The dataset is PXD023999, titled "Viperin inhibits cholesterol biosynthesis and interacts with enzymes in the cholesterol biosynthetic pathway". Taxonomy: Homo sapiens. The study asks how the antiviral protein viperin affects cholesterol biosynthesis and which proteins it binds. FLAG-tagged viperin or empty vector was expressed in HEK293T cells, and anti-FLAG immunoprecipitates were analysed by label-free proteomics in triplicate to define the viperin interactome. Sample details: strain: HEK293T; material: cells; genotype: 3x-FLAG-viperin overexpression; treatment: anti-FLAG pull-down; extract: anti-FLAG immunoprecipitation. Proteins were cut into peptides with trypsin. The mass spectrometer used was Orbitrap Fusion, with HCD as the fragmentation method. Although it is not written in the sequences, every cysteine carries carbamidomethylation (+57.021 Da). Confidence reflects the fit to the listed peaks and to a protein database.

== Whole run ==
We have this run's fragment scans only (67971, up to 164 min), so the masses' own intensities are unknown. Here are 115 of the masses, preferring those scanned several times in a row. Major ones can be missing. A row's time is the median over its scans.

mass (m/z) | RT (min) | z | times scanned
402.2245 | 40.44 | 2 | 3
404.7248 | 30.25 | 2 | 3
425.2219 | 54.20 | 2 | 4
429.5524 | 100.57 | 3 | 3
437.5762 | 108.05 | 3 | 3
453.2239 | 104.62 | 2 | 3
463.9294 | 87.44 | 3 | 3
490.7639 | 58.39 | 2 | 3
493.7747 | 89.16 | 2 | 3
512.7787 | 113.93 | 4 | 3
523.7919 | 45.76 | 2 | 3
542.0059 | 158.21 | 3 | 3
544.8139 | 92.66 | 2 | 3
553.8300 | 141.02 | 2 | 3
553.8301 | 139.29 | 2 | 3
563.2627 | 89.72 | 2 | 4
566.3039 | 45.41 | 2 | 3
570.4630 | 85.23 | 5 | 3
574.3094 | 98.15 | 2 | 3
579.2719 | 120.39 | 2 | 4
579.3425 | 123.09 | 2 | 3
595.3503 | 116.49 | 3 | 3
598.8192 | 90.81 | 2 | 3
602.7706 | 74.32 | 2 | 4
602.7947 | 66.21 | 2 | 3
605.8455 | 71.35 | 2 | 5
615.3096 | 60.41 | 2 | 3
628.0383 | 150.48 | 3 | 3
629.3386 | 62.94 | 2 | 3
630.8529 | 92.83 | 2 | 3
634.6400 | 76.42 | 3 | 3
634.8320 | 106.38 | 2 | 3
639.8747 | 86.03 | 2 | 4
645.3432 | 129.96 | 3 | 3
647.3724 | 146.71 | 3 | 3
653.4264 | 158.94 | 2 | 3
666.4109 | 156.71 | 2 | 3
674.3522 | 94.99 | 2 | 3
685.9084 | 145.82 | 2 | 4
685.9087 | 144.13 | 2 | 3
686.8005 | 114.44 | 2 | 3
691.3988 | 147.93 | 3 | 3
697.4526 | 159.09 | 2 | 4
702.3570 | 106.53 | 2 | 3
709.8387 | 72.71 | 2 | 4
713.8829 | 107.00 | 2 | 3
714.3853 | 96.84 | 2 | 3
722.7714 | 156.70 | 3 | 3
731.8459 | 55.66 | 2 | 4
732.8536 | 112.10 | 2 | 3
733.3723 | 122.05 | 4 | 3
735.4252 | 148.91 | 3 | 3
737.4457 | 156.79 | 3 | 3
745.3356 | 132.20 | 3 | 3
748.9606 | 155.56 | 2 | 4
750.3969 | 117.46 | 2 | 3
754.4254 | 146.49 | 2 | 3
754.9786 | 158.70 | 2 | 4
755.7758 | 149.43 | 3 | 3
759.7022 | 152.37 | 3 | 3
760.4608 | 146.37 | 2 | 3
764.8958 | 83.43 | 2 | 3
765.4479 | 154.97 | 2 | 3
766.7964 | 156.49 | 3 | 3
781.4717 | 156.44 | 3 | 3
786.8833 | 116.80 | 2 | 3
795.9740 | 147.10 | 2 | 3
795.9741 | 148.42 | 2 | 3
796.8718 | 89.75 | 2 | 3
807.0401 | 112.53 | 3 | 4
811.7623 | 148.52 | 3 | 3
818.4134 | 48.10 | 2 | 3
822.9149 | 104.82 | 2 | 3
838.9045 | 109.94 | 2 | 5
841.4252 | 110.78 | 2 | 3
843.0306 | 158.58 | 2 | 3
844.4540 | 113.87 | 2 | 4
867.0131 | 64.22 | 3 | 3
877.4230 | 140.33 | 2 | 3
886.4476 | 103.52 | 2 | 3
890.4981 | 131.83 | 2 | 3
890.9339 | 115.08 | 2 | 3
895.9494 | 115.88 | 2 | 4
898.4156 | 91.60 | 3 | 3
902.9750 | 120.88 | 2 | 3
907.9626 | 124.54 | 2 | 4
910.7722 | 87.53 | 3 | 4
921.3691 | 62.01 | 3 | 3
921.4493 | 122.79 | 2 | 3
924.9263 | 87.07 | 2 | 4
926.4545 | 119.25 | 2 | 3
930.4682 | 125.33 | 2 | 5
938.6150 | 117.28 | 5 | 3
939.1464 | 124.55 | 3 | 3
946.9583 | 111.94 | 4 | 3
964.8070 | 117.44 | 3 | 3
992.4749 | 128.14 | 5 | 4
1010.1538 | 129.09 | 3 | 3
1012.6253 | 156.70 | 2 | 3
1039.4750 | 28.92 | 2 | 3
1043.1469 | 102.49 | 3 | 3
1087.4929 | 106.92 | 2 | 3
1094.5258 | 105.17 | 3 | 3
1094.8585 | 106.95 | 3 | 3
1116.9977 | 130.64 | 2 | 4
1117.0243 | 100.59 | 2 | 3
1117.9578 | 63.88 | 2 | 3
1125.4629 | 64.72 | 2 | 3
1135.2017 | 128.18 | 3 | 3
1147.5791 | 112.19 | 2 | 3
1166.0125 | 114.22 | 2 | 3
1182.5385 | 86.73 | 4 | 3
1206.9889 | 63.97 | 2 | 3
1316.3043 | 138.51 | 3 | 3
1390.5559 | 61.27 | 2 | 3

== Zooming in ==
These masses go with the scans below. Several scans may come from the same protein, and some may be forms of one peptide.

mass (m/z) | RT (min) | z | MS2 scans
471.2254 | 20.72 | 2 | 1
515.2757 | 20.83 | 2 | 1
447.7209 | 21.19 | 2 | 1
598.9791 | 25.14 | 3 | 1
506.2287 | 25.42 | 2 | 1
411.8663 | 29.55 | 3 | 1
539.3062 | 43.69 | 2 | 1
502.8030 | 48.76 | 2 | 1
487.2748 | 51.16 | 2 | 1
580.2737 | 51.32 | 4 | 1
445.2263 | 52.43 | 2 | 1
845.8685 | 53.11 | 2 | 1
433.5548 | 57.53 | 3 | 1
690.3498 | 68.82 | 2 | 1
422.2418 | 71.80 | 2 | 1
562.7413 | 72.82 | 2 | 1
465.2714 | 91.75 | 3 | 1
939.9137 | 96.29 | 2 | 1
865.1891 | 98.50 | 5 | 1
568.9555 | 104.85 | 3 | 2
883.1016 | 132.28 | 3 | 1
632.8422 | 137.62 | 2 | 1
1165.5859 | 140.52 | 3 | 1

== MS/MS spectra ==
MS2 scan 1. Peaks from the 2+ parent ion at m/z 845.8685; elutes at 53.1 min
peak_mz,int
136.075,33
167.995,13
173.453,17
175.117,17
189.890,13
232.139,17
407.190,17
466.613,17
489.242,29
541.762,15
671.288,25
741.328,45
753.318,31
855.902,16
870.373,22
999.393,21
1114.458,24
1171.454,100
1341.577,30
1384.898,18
Assignment: VSYGIGDEEHDQEGR
How sure: confident
Close rivals: none
Source protein: DNA repair nuclease/redox regulator APEX1 (APEX1, P27695)
Assigned peaks: 175.12 y1, 232.14 y2, 489.24 y4, 741.33 y6, 870.37 y7, 999.39 y8, 1114.46 y9, 1171.45 y10, 1341.58 y12, 671.29 y12^2+, 407.19 b4, 136.08 Imm-Y

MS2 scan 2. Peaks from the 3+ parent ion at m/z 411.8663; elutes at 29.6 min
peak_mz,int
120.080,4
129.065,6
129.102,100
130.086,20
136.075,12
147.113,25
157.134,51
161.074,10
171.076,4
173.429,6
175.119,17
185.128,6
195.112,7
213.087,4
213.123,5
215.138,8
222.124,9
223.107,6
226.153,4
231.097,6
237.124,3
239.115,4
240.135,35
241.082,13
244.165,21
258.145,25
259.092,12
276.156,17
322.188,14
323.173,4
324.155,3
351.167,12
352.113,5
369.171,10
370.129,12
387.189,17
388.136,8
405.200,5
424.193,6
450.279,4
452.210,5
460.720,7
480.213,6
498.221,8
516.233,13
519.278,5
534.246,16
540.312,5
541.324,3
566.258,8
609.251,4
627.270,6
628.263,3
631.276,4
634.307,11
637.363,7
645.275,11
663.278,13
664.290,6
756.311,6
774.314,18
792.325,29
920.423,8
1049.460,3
Assignment: ALEKEEEEEK
How sure: confident
Close rivals: none
Source protein: Pre-mRNA-processing factor 40 homolog A (PRPF40A, O75400)
Assigned peaks: 147.11 y1, 276.16 y2, 405.20 y3, 534.25 y4, 663.28 y5, 792.33 y6, 920.42 y7, 460.72 y7^2+, 1049.46 y8, 185.13 b2, 129.10 y1-H2O, 130.09 y1-NH3, 258.15 y2-H2O, 387.19 y3-H2O, 516.23 y4-H2O, 645.28 y5-H2O, 774.31 y6-H2O, 452.21 y7-NH3^2+, 213.12 b4-NH3^2+, 157.13 a2, 388.14 int EEE

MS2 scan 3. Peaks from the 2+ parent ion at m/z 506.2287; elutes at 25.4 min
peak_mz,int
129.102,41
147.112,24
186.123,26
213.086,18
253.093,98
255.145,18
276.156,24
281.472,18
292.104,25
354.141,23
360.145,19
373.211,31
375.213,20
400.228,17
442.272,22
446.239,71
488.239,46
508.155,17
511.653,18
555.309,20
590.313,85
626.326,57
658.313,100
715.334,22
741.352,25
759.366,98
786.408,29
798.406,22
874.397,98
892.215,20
Assignment: HDTPDSSPR
How sure: confident
Close rivals: none
Source protein: BUD13 homolog (BUD13, Q9BRD0)
Assigned peaks: 446.24 y4, 658.31 y6, 759.37 y7, 874.40 y8, 253.09 b2, 354.14 b3, 255.15 y2-NH3, 741.35 y7-H2O, 213.09 int PD

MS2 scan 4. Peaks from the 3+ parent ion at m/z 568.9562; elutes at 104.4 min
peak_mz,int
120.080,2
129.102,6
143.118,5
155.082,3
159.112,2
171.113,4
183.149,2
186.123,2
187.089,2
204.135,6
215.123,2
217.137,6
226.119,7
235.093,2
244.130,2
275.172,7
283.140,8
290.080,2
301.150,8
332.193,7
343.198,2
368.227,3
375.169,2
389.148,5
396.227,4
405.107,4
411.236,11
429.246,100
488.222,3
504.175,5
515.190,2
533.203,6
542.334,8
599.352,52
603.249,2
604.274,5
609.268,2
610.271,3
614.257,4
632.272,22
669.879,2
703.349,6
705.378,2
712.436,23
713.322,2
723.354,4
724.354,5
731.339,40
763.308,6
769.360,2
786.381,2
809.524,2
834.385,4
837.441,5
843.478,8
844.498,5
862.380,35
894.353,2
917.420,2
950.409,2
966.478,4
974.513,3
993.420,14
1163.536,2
Assignment: KDCEVVMMIGLPGAGK
How sure: confident
Close rivals: none
Source protein: Heterogeneous nuclear ribonucleoprotein U (HNRNPU, Q00839)
Assigned peaks: 204.14 y2, 275.17 y3, 332.19 y4, 429.25 y5, 215.12 y5^2+, 542.33 y6, 599.35 y7, 712.44 y8, 843.48 y9, 974.51 y10, 244.13 b2, 533.20 b4, 632.27 b5, 731.34 b6, 862.38 b7, 993.42 b8, 1163.54 b10, 129.10 y1-H2O, 186.12 y2-H2O, 226.12 b2-H2O, 515.19 b4-H2O, 614.26 b5-H2O, 604.27 a5, 703.35 a6, 834.39 a7, 143.12 int IG-CO, 155.08 int PG, 171.11 int IG, 283.14 int PGAG, 290.08 int CE, 389.15 int CEV, 405.11 int DCE, 504.18 int DCEV

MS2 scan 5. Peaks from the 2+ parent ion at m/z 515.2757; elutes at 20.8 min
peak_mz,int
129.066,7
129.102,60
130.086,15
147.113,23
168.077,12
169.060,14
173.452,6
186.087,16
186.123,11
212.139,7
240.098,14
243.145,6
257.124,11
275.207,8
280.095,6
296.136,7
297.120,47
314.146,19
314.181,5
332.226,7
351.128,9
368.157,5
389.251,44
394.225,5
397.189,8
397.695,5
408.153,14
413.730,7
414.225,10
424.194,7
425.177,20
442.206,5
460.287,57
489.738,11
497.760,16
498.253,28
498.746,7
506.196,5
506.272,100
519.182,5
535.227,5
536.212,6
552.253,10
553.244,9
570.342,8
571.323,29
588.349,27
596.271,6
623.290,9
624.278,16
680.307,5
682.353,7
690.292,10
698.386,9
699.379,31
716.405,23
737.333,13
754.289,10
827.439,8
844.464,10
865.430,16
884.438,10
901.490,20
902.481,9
Assignment: QGQQQAGGKK
How sure: confident
Close rivals: none
Source protein: Heterogeneous nuclear ribonucleoprotein U (HNRNPU, Q00839)
Assigned peaks: 147.11 y1, 275.21 y2, 332.23 y3, 389.25 y4, 460.29 y5, 588.35 y6, 716.41 y7, 844.46 y8, 901.49 y9, 186.09 b2, 314.15 b3, 442.21 b4, 129.10 y1-H2O, 130.09 y1-NH3, 571.32 y6-NH3, 699.38 y7-NH3, 827.44 y8-NH3, 414.23 y8-NH3^2+, 168.08 b2-H2O, 169.06 b2-NH3, 296.14 b3-H2O, 297.12 b3-NH3, 424.19 b4-H2O, 425.18 b4-NH3, 552.25 b5-H2O, 623.29 b6-H2O, 624.28 b6-NH3, 680.31 b7-H2O, 737.33 b8-H2O, 865.43 b9-H2O, 506.27 prec-H2O^2+, 129.07 int AG, 186.12 int GK, 243.15 int GGK, 257.12 int QQ, 314.18 int AGGK

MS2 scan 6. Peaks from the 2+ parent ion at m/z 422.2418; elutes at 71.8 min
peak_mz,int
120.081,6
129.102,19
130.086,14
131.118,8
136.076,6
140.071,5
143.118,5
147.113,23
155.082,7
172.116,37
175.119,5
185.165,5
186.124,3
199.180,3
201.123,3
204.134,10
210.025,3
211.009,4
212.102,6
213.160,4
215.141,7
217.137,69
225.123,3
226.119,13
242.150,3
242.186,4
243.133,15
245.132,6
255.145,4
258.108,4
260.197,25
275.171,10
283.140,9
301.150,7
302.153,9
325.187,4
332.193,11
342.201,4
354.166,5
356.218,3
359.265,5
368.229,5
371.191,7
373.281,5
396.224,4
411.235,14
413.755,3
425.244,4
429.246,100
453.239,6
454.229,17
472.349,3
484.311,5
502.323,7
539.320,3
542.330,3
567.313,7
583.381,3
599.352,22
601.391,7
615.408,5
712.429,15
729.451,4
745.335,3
Against scan 4, this peptide measures about 861.38 Da lighter. Shared peaks include scan 4's y2, y3, y4, y5, y6, y7 and y8. Moved by the same mass: that scan's b10 to 302.15 (b3 here).
Assignment: MIGLPGAGK
How sure: confident
Close rivals: none
Source protein: Heterogeneous nuclear ribonucleoprotein U (HNRNPU, Q00839)
Assigned peaks: 147.11 y1, 204.13 y2, 275.17 y3, 332.19 y4, 429.25 y5, 542.33 y6, 599.35 y7, 712.43 y8, 245.13 b2, 302.15 b3, 129.10 y1-H2O, 130.09 y1-NH3, 186.12 y2-H2O, 217.14 a2, 155.08 int PG, 226.12 int PGA, 283.14 int PGAG, 325.19 int GLPG

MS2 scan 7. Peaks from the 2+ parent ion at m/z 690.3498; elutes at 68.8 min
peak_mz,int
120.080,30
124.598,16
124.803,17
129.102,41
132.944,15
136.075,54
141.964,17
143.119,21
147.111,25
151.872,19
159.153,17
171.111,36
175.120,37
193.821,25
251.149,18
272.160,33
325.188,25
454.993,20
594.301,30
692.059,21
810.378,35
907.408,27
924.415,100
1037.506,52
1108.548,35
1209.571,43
Assignment: AVTALNSESNFAR
How sure: confident
Close rivals: none
Source protein: Citrate synthase, mitochondrial (CS, O75390)
Assigned peaks: 175.12 y1, 594.30 y5, 810.38 y7, 924.42 y8, 1037.51 y9, 1108.55 y10, 1209.57 y11, 171.11 b2, 272.16 b3, 907.41 y8-NH3, 325.19 b4-H2O, 143.12 a2, 120.08 Imm-F

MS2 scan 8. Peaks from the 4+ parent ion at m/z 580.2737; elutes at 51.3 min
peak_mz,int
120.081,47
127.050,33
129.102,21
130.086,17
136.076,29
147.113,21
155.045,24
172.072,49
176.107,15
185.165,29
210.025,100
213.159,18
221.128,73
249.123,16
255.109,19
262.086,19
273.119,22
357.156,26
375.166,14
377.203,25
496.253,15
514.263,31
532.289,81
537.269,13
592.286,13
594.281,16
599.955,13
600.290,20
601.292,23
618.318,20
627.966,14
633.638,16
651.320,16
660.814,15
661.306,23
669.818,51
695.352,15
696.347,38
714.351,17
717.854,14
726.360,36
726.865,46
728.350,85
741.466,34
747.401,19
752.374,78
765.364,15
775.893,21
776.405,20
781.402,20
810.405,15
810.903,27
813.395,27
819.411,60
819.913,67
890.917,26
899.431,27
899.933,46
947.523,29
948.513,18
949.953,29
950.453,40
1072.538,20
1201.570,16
Assignment: GNTFTCSVLHEGLHNHHTEK
How sure: confident
Close rivals: none
Assigned peaks: 147.11 y1, 377.20 y3, 514.26 y4, 651.32 y5, 765.36 y6, 1072.54 y9, 1201.57 y10, 601.29 y10^2+, 669.82 y11^2+, 726.36 y12^2+, 775.89 y13^2+, 819.41 y14^2+, 899.43 y15^2+, 599.96 y15^3+, 949.95 y16^2+, 633.64 y16^3+, 172.07 b2, 273.12 b3, 129.10 y1-H2O, 130.09 y1-NH3, 496.25 y4-H2O, 249.12 y4-NH3^2+, 592.29 y10-H2O^2+, 660.81 y11-H2O^2+, 661.31 y11-NH3^2+, 717.85 y12-NH3^2+, 810.41 y14-H2O^2+, 810.90 y14-NH3^2+, 890.92 y15-NH3^2+, 155.05 b2-NH3, 255.11 b3-H2O, 120.08 Imm-F, 600.29 y15^3+ isotope, 726.87 y12^2+ isotope, 819.91 y14^2+ isotope, 899.93 y15^2+ isotope, 950.45 y16^2+ isotope

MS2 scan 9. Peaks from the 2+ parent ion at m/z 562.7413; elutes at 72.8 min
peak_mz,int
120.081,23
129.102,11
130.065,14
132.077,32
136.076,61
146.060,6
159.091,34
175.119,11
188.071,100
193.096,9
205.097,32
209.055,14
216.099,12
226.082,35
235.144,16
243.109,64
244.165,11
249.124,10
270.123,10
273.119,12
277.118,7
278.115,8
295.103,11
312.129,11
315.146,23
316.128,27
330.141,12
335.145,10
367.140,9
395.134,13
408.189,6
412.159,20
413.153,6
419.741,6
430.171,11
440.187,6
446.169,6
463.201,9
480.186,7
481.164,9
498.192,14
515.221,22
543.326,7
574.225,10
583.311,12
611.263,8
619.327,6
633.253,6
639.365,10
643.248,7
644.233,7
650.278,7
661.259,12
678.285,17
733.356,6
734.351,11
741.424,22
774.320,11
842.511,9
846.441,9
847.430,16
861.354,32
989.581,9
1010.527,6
Assignment: NQSQGYNQW
How sure: confident
Close rivals: none
Source protein: Heterogeneous nuclear ribonucleoprotein U (HNRNPU, Q00839)
Assigned peaks: 205.10 y1, 243.11 b2, 330.14 b3, 515.22 b5, 678.29 b6, 315.15 y2-H2O, 316.13 y2-NH3, 430.17 y3-NH3, 226.08 b2-NH3, 312.13 b3-H2O, 440.19 b4-H2O, 498.19 b5-NH3, 661.26 b6-NH3, 774.32 b7-H2O, 273.12 int SQG, 136.08 Imm-Y, 159.09 Imm-W

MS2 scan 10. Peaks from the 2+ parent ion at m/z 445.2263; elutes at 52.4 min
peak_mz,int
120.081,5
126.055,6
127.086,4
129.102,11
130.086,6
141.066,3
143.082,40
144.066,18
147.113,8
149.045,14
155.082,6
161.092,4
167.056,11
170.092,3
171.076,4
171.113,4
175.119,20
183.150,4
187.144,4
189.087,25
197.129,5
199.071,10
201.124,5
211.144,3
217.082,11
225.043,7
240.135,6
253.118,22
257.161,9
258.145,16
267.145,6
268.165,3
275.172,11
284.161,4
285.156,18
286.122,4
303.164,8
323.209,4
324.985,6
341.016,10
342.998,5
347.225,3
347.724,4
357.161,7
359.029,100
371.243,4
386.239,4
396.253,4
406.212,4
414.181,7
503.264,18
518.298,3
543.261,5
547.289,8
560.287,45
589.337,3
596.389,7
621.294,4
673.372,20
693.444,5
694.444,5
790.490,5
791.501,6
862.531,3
Assignment: DTLGPMQK
How sure: confident
Close rivals: none
Source protein: Eukaryotic translation initiation factor 3 subunit G (EIF3G, O75821)
Assigned peaks: 147.11 y1, 275.17 y2, 406.21 y3, 503.26 y4, 560.29 y5, 673.37 y6, 217.08 b2, 129.10 y1-H2O, 130.09 y1-NH3, 257.16 y2-H2O, 258.15 y2-NH3, 543.26 y5-NH3, 199.07 b2-H2O, 189.09 a2, 268.17 int LGP, 286.12 int GPM, 357.16 int PMQ, 414.18 int GPMQ

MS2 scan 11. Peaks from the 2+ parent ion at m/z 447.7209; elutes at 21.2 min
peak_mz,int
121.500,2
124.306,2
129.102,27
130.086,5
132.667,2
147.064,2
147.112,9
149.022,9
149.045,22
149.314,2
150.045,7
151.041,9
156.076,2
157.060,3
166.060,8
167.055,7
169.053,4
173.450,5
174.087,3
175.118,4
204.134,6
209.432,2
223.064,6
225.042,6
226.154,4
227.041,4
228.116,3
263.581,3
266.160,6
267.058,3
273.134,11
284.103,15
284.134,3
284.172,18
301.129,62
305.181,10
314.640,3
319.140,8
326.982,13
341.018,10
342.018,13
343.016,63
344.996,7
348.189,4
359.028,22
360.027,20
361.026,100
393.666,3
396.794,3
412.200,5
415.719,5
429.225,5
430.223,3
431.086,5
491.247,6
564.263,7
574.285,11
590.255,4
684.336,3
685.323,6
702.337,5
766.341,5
Assignment: KQM[Oxidation]ADTGK
How sure: probable
Close rivals: none
Source protein: Heterogeneous nuclear ribonucleoprotein U (HNRNPU, Q00839)
Assigned peaks: 147.11 y1, 204.13 y2, 305.18 y3, 491.25 y5, 766.34 y7, 590.26 b5, 129.10 y1-H2O, 130.09 y1-NH3, 574.29 y6-CH4SO, 702.34 y7-CH4SO, 415.72 prec-CH4SO^2+

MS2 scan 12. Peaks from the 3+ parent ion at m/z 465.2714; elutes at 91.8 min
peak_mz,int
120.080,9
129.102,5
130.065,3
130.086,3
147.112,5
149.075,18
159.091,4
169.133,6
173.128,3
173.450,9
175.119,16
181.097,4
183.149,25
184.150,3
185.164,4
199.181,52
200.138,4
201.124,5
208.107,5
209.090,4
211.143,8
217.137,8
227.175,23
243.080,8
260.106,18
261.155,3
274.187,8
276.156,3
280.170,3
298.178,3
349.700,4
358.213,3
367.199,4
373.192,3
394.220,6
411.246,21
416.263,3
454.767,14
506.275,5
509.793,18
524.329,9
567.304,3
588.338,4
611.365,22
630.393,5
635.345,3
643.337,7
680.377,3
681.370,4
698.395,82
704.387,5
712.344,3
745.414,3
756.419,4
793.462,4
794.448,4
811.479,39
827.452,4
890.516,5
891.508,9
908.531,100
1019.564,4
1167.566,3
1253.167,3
Assignment: LLMQPLSSIHVR
How sure: confident
Close rivals: none
Source protein: Telomere-associated protein RIF1 (RIF1, Q5UIP0)
Assigned peaks: 175.12 y1, 274.19 y2, 411.25 y3, 524.33 y4, 611.37 y5, 698.40 y6, 349.70 y6^2+, 811.48 y7, 908.53 y8, 454.77 y8^2+, 227.18 b2, 358.21 b3, 394.22 y3-NH3, 680.38 y6-H2O, 681.37 y6-NH3, 793.46 y7-H2O, 794.45 y7-NH3, 890.52 y8-H2O, 891.51 y8-NH3, 1019.56 y9-NH3, 509.79 y9-H2O^2+, 199.18 a2, 173.13 int LS-CO, 183.15 int PL-CO, 201.12 int LS, 211.14 int PL, 260.11 int MQ, 298.18 int PLS, 373.19 int LMQ

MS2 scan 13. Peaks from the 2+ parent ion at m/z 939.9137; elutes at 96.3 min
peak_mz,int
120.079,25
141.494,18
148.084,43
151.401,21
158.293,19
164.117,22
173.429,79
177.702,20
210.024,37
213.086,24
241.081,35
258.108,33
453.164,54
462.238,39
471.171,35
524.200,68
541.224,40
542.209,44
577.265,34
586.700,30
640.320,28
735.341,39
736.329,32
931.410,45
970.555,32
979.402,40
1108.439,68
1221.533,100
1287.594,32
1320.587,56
Assignment: QEETAVLEEDSADWEK
How sure: confident
Close rivals: none
Source protein: Synapse-associated protein 1 (SYAP1, Q96A49)
Assigned peaks: 462.24 y3, 577.27 y4, 735.34 y6, 979.40 y8, 1108.44 y9, 1221.53 y10, 1320.59 y11, 258.11 b2, 241.08 b2-NH3, 471.17 b4-NH3, 541.22 b5-H2O, 542.21 b5-NH3, 931.41 prec-NH3^2+

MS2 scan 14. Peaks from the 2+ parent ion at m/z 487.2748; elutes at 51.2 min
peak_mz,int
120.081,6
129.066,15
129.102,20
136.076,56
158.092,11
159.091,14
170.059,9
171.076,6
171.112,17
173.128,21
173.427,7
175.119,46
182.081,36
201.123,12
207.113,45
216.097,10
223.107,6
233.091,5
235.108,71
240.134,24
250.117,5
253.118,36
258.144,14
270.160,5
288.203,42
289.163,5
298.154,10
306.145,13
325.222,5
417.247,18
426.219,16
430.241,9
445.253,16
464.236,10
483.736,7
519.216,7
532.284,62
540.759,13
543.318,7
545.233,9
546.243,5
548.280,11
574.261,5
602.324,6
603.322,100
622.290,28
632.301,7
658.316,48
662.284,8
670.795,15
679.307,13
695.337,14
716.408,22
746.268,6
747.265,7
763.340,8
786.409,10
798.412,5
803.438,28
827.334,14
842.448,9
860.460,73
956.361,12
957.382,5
Assignment: IGSLASGNVR
How sure: confident
Close rivals: none
Source protein: Activity-dependent neuroprotector homeobox protein (ADNP, Q9H2P0)
Assigned peaks: 175.12 y1, 445.25 y4, 532.28 y5, 603.32 y6, 716.41 y7, 803.44 y8, 860.46 y9, 171.11 b2, 258.14 b3, 158.09 y1-NH3, 786.41 y8-NH3, 842.45 y9-H2O, 240.13 b3-H2O, 216.10 int ASG

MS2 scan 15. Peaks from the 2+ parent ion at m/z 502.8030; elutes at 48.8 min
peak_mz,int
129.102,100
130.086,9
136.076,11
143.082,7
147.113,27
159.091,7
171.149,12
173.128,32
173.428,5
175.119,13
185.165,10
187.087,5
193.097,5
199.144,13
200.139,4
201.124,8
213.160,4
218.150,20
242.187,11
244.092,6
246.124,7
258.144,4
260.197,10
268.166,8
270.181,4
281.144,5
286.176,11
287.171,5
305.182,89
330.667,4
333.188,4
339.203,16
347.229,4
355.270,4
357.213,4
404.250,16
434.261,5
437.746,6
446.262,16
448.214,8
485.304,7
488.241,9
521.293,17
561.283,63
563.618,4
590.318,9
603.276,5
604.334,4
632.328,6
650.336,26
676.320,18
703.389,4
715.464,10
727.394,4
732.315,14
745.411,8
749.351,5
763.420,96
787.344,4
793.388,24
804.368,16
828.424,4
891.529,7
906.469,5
Assignment: LKLESSSLK
How sure: confident
Close rivals: none
Source protein: Telomere-associated protein RIF1 (RIF1, Q5UIP0)
Assigned peaks: 147.11 y1, 260.20 y2, 347.23 y3, 434.26 y4, 521.29 y5, 650.34 y6, 763.42 y7, 446.26 y8^2+, 242.19 b2, 355.27 b3, 286.18 b5^2+, 745.41 b7, 129.10 y1-H2O, 130.09 y1-NH3, 632.33 y6-H2O, 437.75 y8-NH3^2+, 727.39 b7-H2O

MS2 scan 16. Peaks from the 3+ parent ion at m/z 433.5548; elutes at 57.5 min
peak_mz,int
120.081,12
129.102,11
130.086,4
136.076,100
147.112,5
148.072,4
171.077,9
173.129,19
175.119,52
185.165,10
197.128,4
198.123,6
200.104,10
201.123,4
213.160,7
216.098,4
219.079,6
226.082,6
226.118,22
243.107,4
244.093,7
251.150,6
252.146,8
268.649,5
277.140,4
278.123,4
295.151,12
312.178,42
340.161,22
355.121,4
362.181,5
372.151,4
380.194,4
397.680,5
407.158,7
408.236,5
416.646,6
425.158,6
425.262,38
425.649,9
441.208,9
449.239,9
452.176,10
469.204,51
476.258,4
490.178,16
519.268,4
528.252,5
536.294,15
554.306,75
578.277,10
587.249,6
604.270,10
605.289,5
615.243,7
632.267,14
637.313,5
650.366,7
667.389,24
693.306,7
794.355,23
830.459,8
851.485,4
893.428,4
Assignment: PQNEYIELHR
How sure: confident
Close rivals: none
Source protein: Ribosome biogenesis protein NSA2 homolog (NSA2, O95478)
Assigned peaks: 175.12 y1, 312.18 y2, 425.26 y3, 554.31 y4, 667.39 y5, 830.46 y6, 226.12 b2, 340.16 b3, 469.20 b4, 632.27 b5, 295.15 y2-NH3, 408.24 y3-NH3, 536.29 y4-H2O, 268.65 y4-H2O^2+, 650.37 y5-NH3, 452.18 b4-NH3, 615.24 b5-NH3, 198.12 a2, 441.21 a4, 604.27 a5, 216.10 int NE-CO, 226.08 int NE-H2O, 243.11 int QN, 244.09 int NE, 251.15 int LH, 362.18 int ELH-H2O, 372.15 int QNE, 380.19 int ELH, 407.16 int NEY, 136.08 Imm-Y

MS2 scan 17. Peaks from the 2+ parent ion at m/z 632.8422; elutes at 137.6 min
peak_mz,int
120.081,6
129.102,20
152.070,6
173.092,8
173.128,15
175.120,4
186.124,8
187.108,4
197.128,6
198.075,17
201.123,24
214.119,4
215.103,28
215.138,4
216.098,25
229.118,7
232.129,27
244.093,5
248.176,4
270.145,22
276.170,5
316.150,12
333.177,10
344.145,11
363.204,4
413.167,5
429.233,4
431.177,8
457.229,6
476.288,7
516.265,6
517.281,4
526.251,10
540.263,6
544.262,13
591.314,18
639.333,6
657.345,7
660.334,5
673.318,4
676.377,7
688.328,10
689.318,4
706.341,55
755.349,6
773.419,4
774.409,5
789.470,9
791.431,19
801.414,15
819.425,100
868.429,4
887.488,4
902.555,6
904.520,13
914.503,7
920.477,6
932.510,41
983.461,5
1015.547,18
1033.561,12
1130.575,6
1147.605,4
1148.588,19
Assignment: KFSLDDLLTNV
How sure: confident
Close rivals: none
Source protein: Epoxide hydrolase 1 (EPHX1, P07099)
Assigned peaks: 232.13 y2, 333.18 y3, 276.17 b2, 363.20 b3, 476.29 b4, 591.31 b5, 706.34 b6, 819.43 b7, 932.51 b8, 1033.56 b9, 517.28 b9^2+, 1147.61 b10, 214.12 y2-H2O, 215.10 y2-NH3, 316.15 y3-NH3, 429.23 y4-NH3, 657.35 y6-NH3, 688.33 b6-H2O, 689.32 b6-NH3, 801.41 b7-H2O, 914.50 b8-H2O, 1015.55 b9-H2O, 1130.58 b10-NH3, 248.18 a2, 791.43 a7, 904.52 a8, 173.13 int SL-CO, 197.13 int LT-H2O, 201.12 int SL, 215.14 int LT, 216.10 int TN, 229.12 int LD, 344.15 int LDD, 431.18 int SLDD, 457.23 int LDDL, 120.08 Imm-F

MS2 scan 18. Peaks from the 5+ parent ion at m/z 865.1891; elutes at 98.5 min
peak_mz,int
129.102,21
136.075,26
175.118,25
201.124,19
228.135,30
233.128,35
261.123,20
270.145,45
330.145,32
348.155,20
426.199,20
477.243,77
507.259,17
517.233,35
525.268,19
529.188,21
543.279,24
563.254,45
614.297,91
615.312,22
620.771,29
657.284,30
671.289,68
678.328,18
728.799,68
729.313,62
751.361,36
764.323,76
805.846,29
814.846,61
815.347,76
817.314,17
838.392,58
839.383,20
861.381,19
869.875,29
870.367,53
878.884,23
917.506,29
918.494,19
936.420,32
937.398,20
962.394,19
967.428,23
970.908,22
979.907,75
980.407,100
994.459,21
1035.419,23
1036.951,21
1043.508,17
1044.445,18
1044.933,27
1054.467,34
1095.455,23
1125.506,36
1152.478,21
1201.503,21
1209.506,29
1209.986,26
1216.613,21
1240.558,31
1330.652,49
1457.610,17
Assignment: SSISSVLKDPDSNPYSLLDN[Deamidated]TESDQTADTDASESHHSTNR
How sure: likely
Close rivals: SSISSVLKDPDSNPYSLLDNTESDQTADTDASESHHSTNR selected as M+1 [unlikely]; SSISSVLKDPDSNPYSLLDNTESDQ[Deamidated]TADTDASESHHSTNR [unlikely]
Source protein: RNA-binding protein FXR1 (FXR1, P51114)
Assigned peaks, assuming the first: 175.12 y1, 477.24 y4, 614.30 y5, 751.36 y6, 838.39 y7, 967.43 y8, 1054.47 y9, 1125.51 y10, 563.25 y10^2+, 620.77 y11^2+, 671.29 y12^2+, 728.80 y13^2+, 764.32 y14^2+, 814.85 y15^2+, 878.88 y16^2+, 979.91 y18^2+, 1044.45 y19^2+, 1152.48 y21^2+, 1209.99 y22^2+, 917.51 b9, 1216.61 b12, 1330.65 b13, 805.85 y15-H2O^2+, 869.88 y16-H2O^2+, 870.37 y16-NH3^2+, 970.91 y18-H2O^2+, 1035.42 y19-H2O^2+, 270.15 b3-H2O, 543.28 b6-H2O, 201.12 int SI, 233.13 int PY-CO, 261.12 int PY, 330.15 int PYS-H2O, 348.16 int PYS, 136.08 Imm-Y, 815.35 y15^2+ isotope, 980.41 y18^2+ isotope

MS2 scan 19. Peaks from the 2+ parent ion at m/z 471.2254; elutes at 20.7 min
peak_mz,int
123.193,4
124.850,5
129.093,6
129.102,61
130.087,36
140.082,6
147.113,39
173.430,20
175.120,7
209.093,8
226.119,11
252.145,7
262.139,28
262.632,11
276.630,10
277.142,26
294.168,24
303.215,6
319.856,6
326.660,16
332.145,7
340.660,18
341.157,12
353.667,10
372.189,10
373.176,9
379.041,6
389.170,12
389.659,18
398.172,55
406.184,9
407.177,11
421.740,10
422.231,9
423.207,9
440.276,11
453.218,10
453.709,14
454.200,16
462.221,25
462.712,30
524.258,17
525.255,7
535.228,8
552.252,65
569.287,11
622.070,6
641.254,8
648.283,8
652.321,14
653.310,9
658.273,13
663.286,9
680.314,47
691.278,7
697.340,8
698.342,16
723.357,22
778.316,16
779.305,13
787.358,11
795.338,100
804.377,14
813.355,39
Assignment: HREEQDK
How sure: confident
Close rivals: none
Source protein: Cyclin-dependent kinase 11A (CDK11A, Q9UQ88) (or a close relative)
Assigned peaks: 147.11 y1, 262.14 y2, 648.28 y5, 804.38 y6, 294.17 b2, 423.21 b3, 552.25 b4, 276.63 b4^2+, 680.31 b5, 340.66 b5^2+, 795.34 b6, 398.17 b6^2+, 129.10 y1-H2O, 130.09 y1-NH3, 372.19 y3-H2O, 787.36 y6-NH3, 277.14 b2-NH3, 406.18 b3-NH3, 535.23 b4-NH3, 663.29 b5-NH3, 332.15 b5-NH3^2+, 778.32 b6-NH3, 389.17 b6-H2O^2+, 389.66 b6-NH3^2+, 524.26 a4, 652.32 a5, 462.22 prec-H2O^2+, 462.71 prec-NH3^2+

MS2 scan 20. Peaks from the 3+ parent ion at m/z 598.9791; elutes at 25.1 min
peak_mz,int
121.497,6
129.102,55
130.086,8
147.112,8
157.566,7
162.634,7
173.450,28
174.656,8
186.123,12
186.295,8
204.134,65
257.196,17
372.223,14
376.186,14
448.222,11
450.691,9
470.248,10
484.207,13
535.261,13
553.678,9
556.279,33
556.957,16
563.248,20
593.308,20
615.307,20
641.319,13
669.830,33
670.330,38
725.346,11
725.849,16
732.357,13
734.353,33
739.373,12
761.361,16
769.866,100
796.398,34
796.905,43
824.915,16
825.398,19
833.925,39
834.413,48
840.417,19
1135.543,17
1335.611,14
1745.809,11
Assignment: KKAEGGGGGGRPGAPAAGDGK
How sure: confident
Close rivals: none
Source protein: Heterogeneous nuclear ribonucleoprotein U (HNRNPU, Q00839)
Assigned peaks: 147.11 y1, 204.13 y2, 376.19 y4, 615.31 y7, 840.42 y10, 641.32 y16^2+, 669.83 y17^2+, 734.35 y18^2+, 769.87 y19^2+, 833.93 y20^2+, 556.28 y20^3+, 257.20 b2, 129.10 b2^2+, 796.40 b19^2+, 824.92 b20^2+, 130.09 y1-NH3, 186.12 y2-H2O, 725.85 y18-NH3^2+, 761.36 y19-NH3^2+, 825.40 y20-NH3^2+, 725.35 b9-NH3, 593.31 prec-NH3^3+, 670.33 y17^2+ isotope, 796.91 b19^2+ isotope

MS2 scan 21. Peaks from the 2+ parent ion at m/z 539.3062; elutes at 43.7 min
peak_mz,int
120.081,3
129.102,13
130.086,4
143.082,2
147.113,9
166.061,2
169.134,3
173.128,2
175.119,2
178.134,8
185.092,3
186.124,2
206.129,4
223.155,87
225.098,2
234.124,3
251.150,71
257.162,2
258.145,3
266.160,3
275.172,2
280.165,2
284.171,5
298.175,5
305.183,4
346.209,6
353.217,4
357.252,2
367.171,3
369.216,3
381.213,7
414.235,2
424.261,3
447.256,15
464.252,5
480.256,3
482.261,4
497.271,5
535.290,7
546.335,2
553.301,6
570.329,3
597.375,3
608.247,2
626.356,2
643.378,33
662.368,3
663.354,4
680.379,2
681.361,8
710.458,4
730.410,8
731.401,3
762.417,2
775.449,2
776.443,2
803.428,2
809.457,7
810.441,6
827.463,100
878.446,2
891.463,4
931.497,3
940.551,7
Assignment: HLPSPQLGTK
How sure: confident
Close rivals: none
Source protein: Pleckstrin homology domain-containing family A member 4 (PLEKHA4, Q9H4M7)
Assigned peaks: 147.11 y1, 305.18 y3, 643.38 y6, 730.41 y7, 827.46 y8, 414.24 y8^2+, 940.55 y9, 251.15 b2, 931.50 b9, 129.10 y1-H2O, 130.09 y1-NH3, 626.36 y6-NH3, 809.46 y8-H2O, 810.44 y8-NH3, 223.16 a2, 185.09 int PS, 280.17 int LPS-H2O, 298.18 int LPS, 497.27 int PQLGT

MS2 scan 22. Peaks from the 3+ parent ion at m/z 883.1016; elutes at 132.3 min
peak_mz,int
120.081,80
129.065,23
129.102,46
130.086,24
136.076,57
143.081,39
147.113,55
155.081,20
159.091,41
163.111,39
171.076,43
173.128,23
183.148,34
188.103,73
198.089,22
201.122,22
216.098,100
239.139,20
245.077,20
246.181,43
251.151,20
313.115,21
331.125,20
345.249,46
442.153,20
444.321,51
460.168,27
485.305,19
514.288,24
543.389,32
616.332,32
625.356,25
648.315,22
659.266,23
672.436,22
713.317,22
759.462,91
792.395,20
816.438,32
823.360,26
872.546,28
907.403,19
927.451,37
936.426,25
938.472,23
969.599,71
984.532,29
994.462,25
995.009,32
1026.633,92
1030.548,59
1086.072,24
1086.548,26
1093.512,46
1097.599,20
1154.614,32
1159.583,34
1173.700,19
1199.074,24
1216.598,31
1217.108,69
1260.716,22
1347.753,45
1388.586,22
Assignment: NTDEQALEDHFSSFGPISEVVVVK
How sure: confident
Close rivals: none
Source protein: RNA-binding protein 3 (RBM3, P98179)
Assigned peaks: 147.11 y1, 246.18 y2, 345.25 y3, 173.13 y3^2+, 444.32 y4, 543.39 y5, 672.44 y6, 759.46 y7, 872.55 y8, 969.60 y9, 485.31 y9^2+, 1026.63 y10, 1173.70 y11, 1260.72 y12, 1347.75 y13, 816.44 y15^2+, 938.47 y17^2+, 995.01 y18^2+, 1030.55 y19^2+, 1216.60 y22^2+, 216.10 b2, 331.13 b3, 460.17 b4, 659.27 b6, 129.10 y1-H2O, 130.09 y1-NH3, 1086.07 y20-NH3^2+, 198.09 b2-H2O, 313.12 b3-H2O, 442.15 b4-H2O, 936.43 b17-NH3^2+, 188.10 a2, 155.08 int GP, 201.12 int IS, 245.08 int DE, 625.36 int PISEVV, 120.08 Imm-F, 1217.11 y22^2+ isotope

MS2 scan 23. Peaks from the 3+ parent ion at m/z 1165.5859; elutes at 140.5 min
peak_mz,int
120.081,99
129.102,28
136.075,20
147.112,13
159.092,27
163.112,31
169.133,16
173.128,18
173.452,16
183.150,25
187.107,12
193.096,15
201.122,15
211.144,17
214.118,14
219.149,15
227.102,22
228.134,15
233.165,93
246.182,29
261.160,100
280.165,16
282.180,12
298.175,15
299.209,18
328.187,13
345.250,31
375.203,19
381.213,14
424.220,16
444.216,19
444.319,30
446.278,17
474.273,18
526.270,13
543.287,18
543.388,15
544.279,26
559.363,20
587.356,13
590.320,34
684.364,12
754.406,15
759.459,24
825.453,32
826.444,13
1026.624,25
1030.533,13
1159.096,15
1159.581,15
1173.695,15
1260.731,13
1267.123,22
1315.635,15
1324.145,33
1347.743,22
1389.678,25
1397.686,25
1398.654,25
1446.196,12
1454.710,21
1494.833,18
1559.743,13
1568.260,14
Relative to scan 22, the neutral mass is about 847.45 Da heavier. The peaks in common include scan 22's y4, y5, y7, y10, y11, y12, y13 and y19^2+.
Assignment: LFVGGLNFNTDEQALEDHFSSFGPISEVVVVK
How sure: confident
Close rivals: none
Source protein: RNA-binding protein 3 (RBM3, P98179)
Assigned peaks: 147.11 y1, 246.18 y2, 345.25 y3, 173.13 y3^2+, 444.32 y4, 543.39 y5, 759.46 y7, 1026.62 y10, 1173.70 y11, 1260.73 y12, 1347.74 y13, 1494.83 y14, 1030.53 y19^2+, 1159.10 y21^2+, 1267.12 y23^2+, 1324.15 y24^2+, 1397.69 y25^2+, 1454.71 y26^2+, 1568.26 y29^2+, 261.16 b2, 474.27 b5, 587.36 b6, 129.10 y1-H2O, 1315.64 y24-NH3^2+, 1446.20 y26-NH3^2+, 1559.74 y29-NH3^2+, 684.36 b7-NH3, 233.17 a2, 446.28 a5, 559.36 a6, 1159.58 prec-H2O^3+, 183.15 int PI-CO, 201.12 int IS, 211.14 int PI, 214.12 int VGG, 228.13 int LN, 280.17 int PIS-H2O, 298.18 int PIS, 328.19 int EVV, 375.20 int LNF, 120.08 Imm-F

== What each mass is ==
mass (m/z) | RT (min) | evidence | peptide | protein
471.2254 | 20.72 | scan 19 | HREEQDK | CDK11A (or a close relative)
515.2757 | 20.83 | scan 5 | QGQQQAGGKK | HNRNPU
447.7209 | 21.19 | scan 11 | KQM[Oxidation]ADTGK | HNRNPU
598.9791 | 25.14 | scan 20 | KKAEGGGGGGRPGAPAAGDGK | HNRNPU
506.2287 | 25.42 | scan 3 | HDTPDSSPR | BUD13
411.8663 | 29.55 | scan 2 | ALEKEEEEEK | PRPF40A
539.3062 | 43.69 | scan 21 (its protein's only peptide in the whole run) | HLPSPQLGTK | PLEKHA4 (rests on one peptide)
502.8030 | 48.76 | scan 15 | LKLESSSLK | RIF1
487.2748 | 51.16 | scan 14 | IGSLASGNVR | ADNP
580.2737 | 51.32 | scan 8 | GNTFTCSVLHEGLHNHHTEK | -
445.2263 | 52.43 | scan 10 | DTLGPMQK | EIF3G
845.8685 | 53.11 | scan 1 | VSYGIGDEEHDQEGR | APEX1
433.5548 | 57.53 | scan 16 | PQNEYIELHR | NSA2
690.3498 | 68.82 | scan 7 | AVTALNSESNFAR | CS
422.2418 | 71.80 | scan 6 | MIGLPGAGK | HNRNPU
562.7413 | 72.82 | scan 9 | NQSQGYNQW | HNRNPU
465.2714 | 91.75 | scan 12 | LLMQPLSSIHVR | RIF1
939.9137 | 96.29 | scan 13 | QEETAVLEEDSADWEK | SYAP1
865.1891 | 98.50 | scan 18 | SSISSVLKDPDSNPYSLLDN[Deamidated]TESDQTADTDASESHHSTNR (modification uncertain) | FXR1
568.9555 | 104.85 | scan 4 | KDCEVVMMIGLPGAGK | HNRNPU
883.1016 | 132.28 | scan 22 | NTDEQALEDHFSSFGPISEVVVVK | RBM3
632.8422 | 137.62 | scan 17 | KFSLDDLLTNV | EPHX1
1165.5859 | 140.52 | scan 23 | LFVGGLNFNTDEQALEDHFSSFGPISEVVVVK | RBM3

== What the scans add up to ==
- Scans 4, 5, 6, 9, 11 and 20: 6 peptides of Heterogeneous nuclear ribonucleoprotein U (HNRNPU, Q00839). These scans cover residues 205-234, 495-510, 544-551 and 797-805 of its 825 residues.
- Scans 12 and 15: 2 peptides of Telomere-associated protein RIF1 (RIF1, Q5UIP0). These scans cover residues 319-330 and 1026-1034 of its 2472 residues.
- Scans 22 and 23: 2 peptides of RNA-binding protein 3 (RBM3, P98179). These scans cover residues 8-39 of its 157 residues.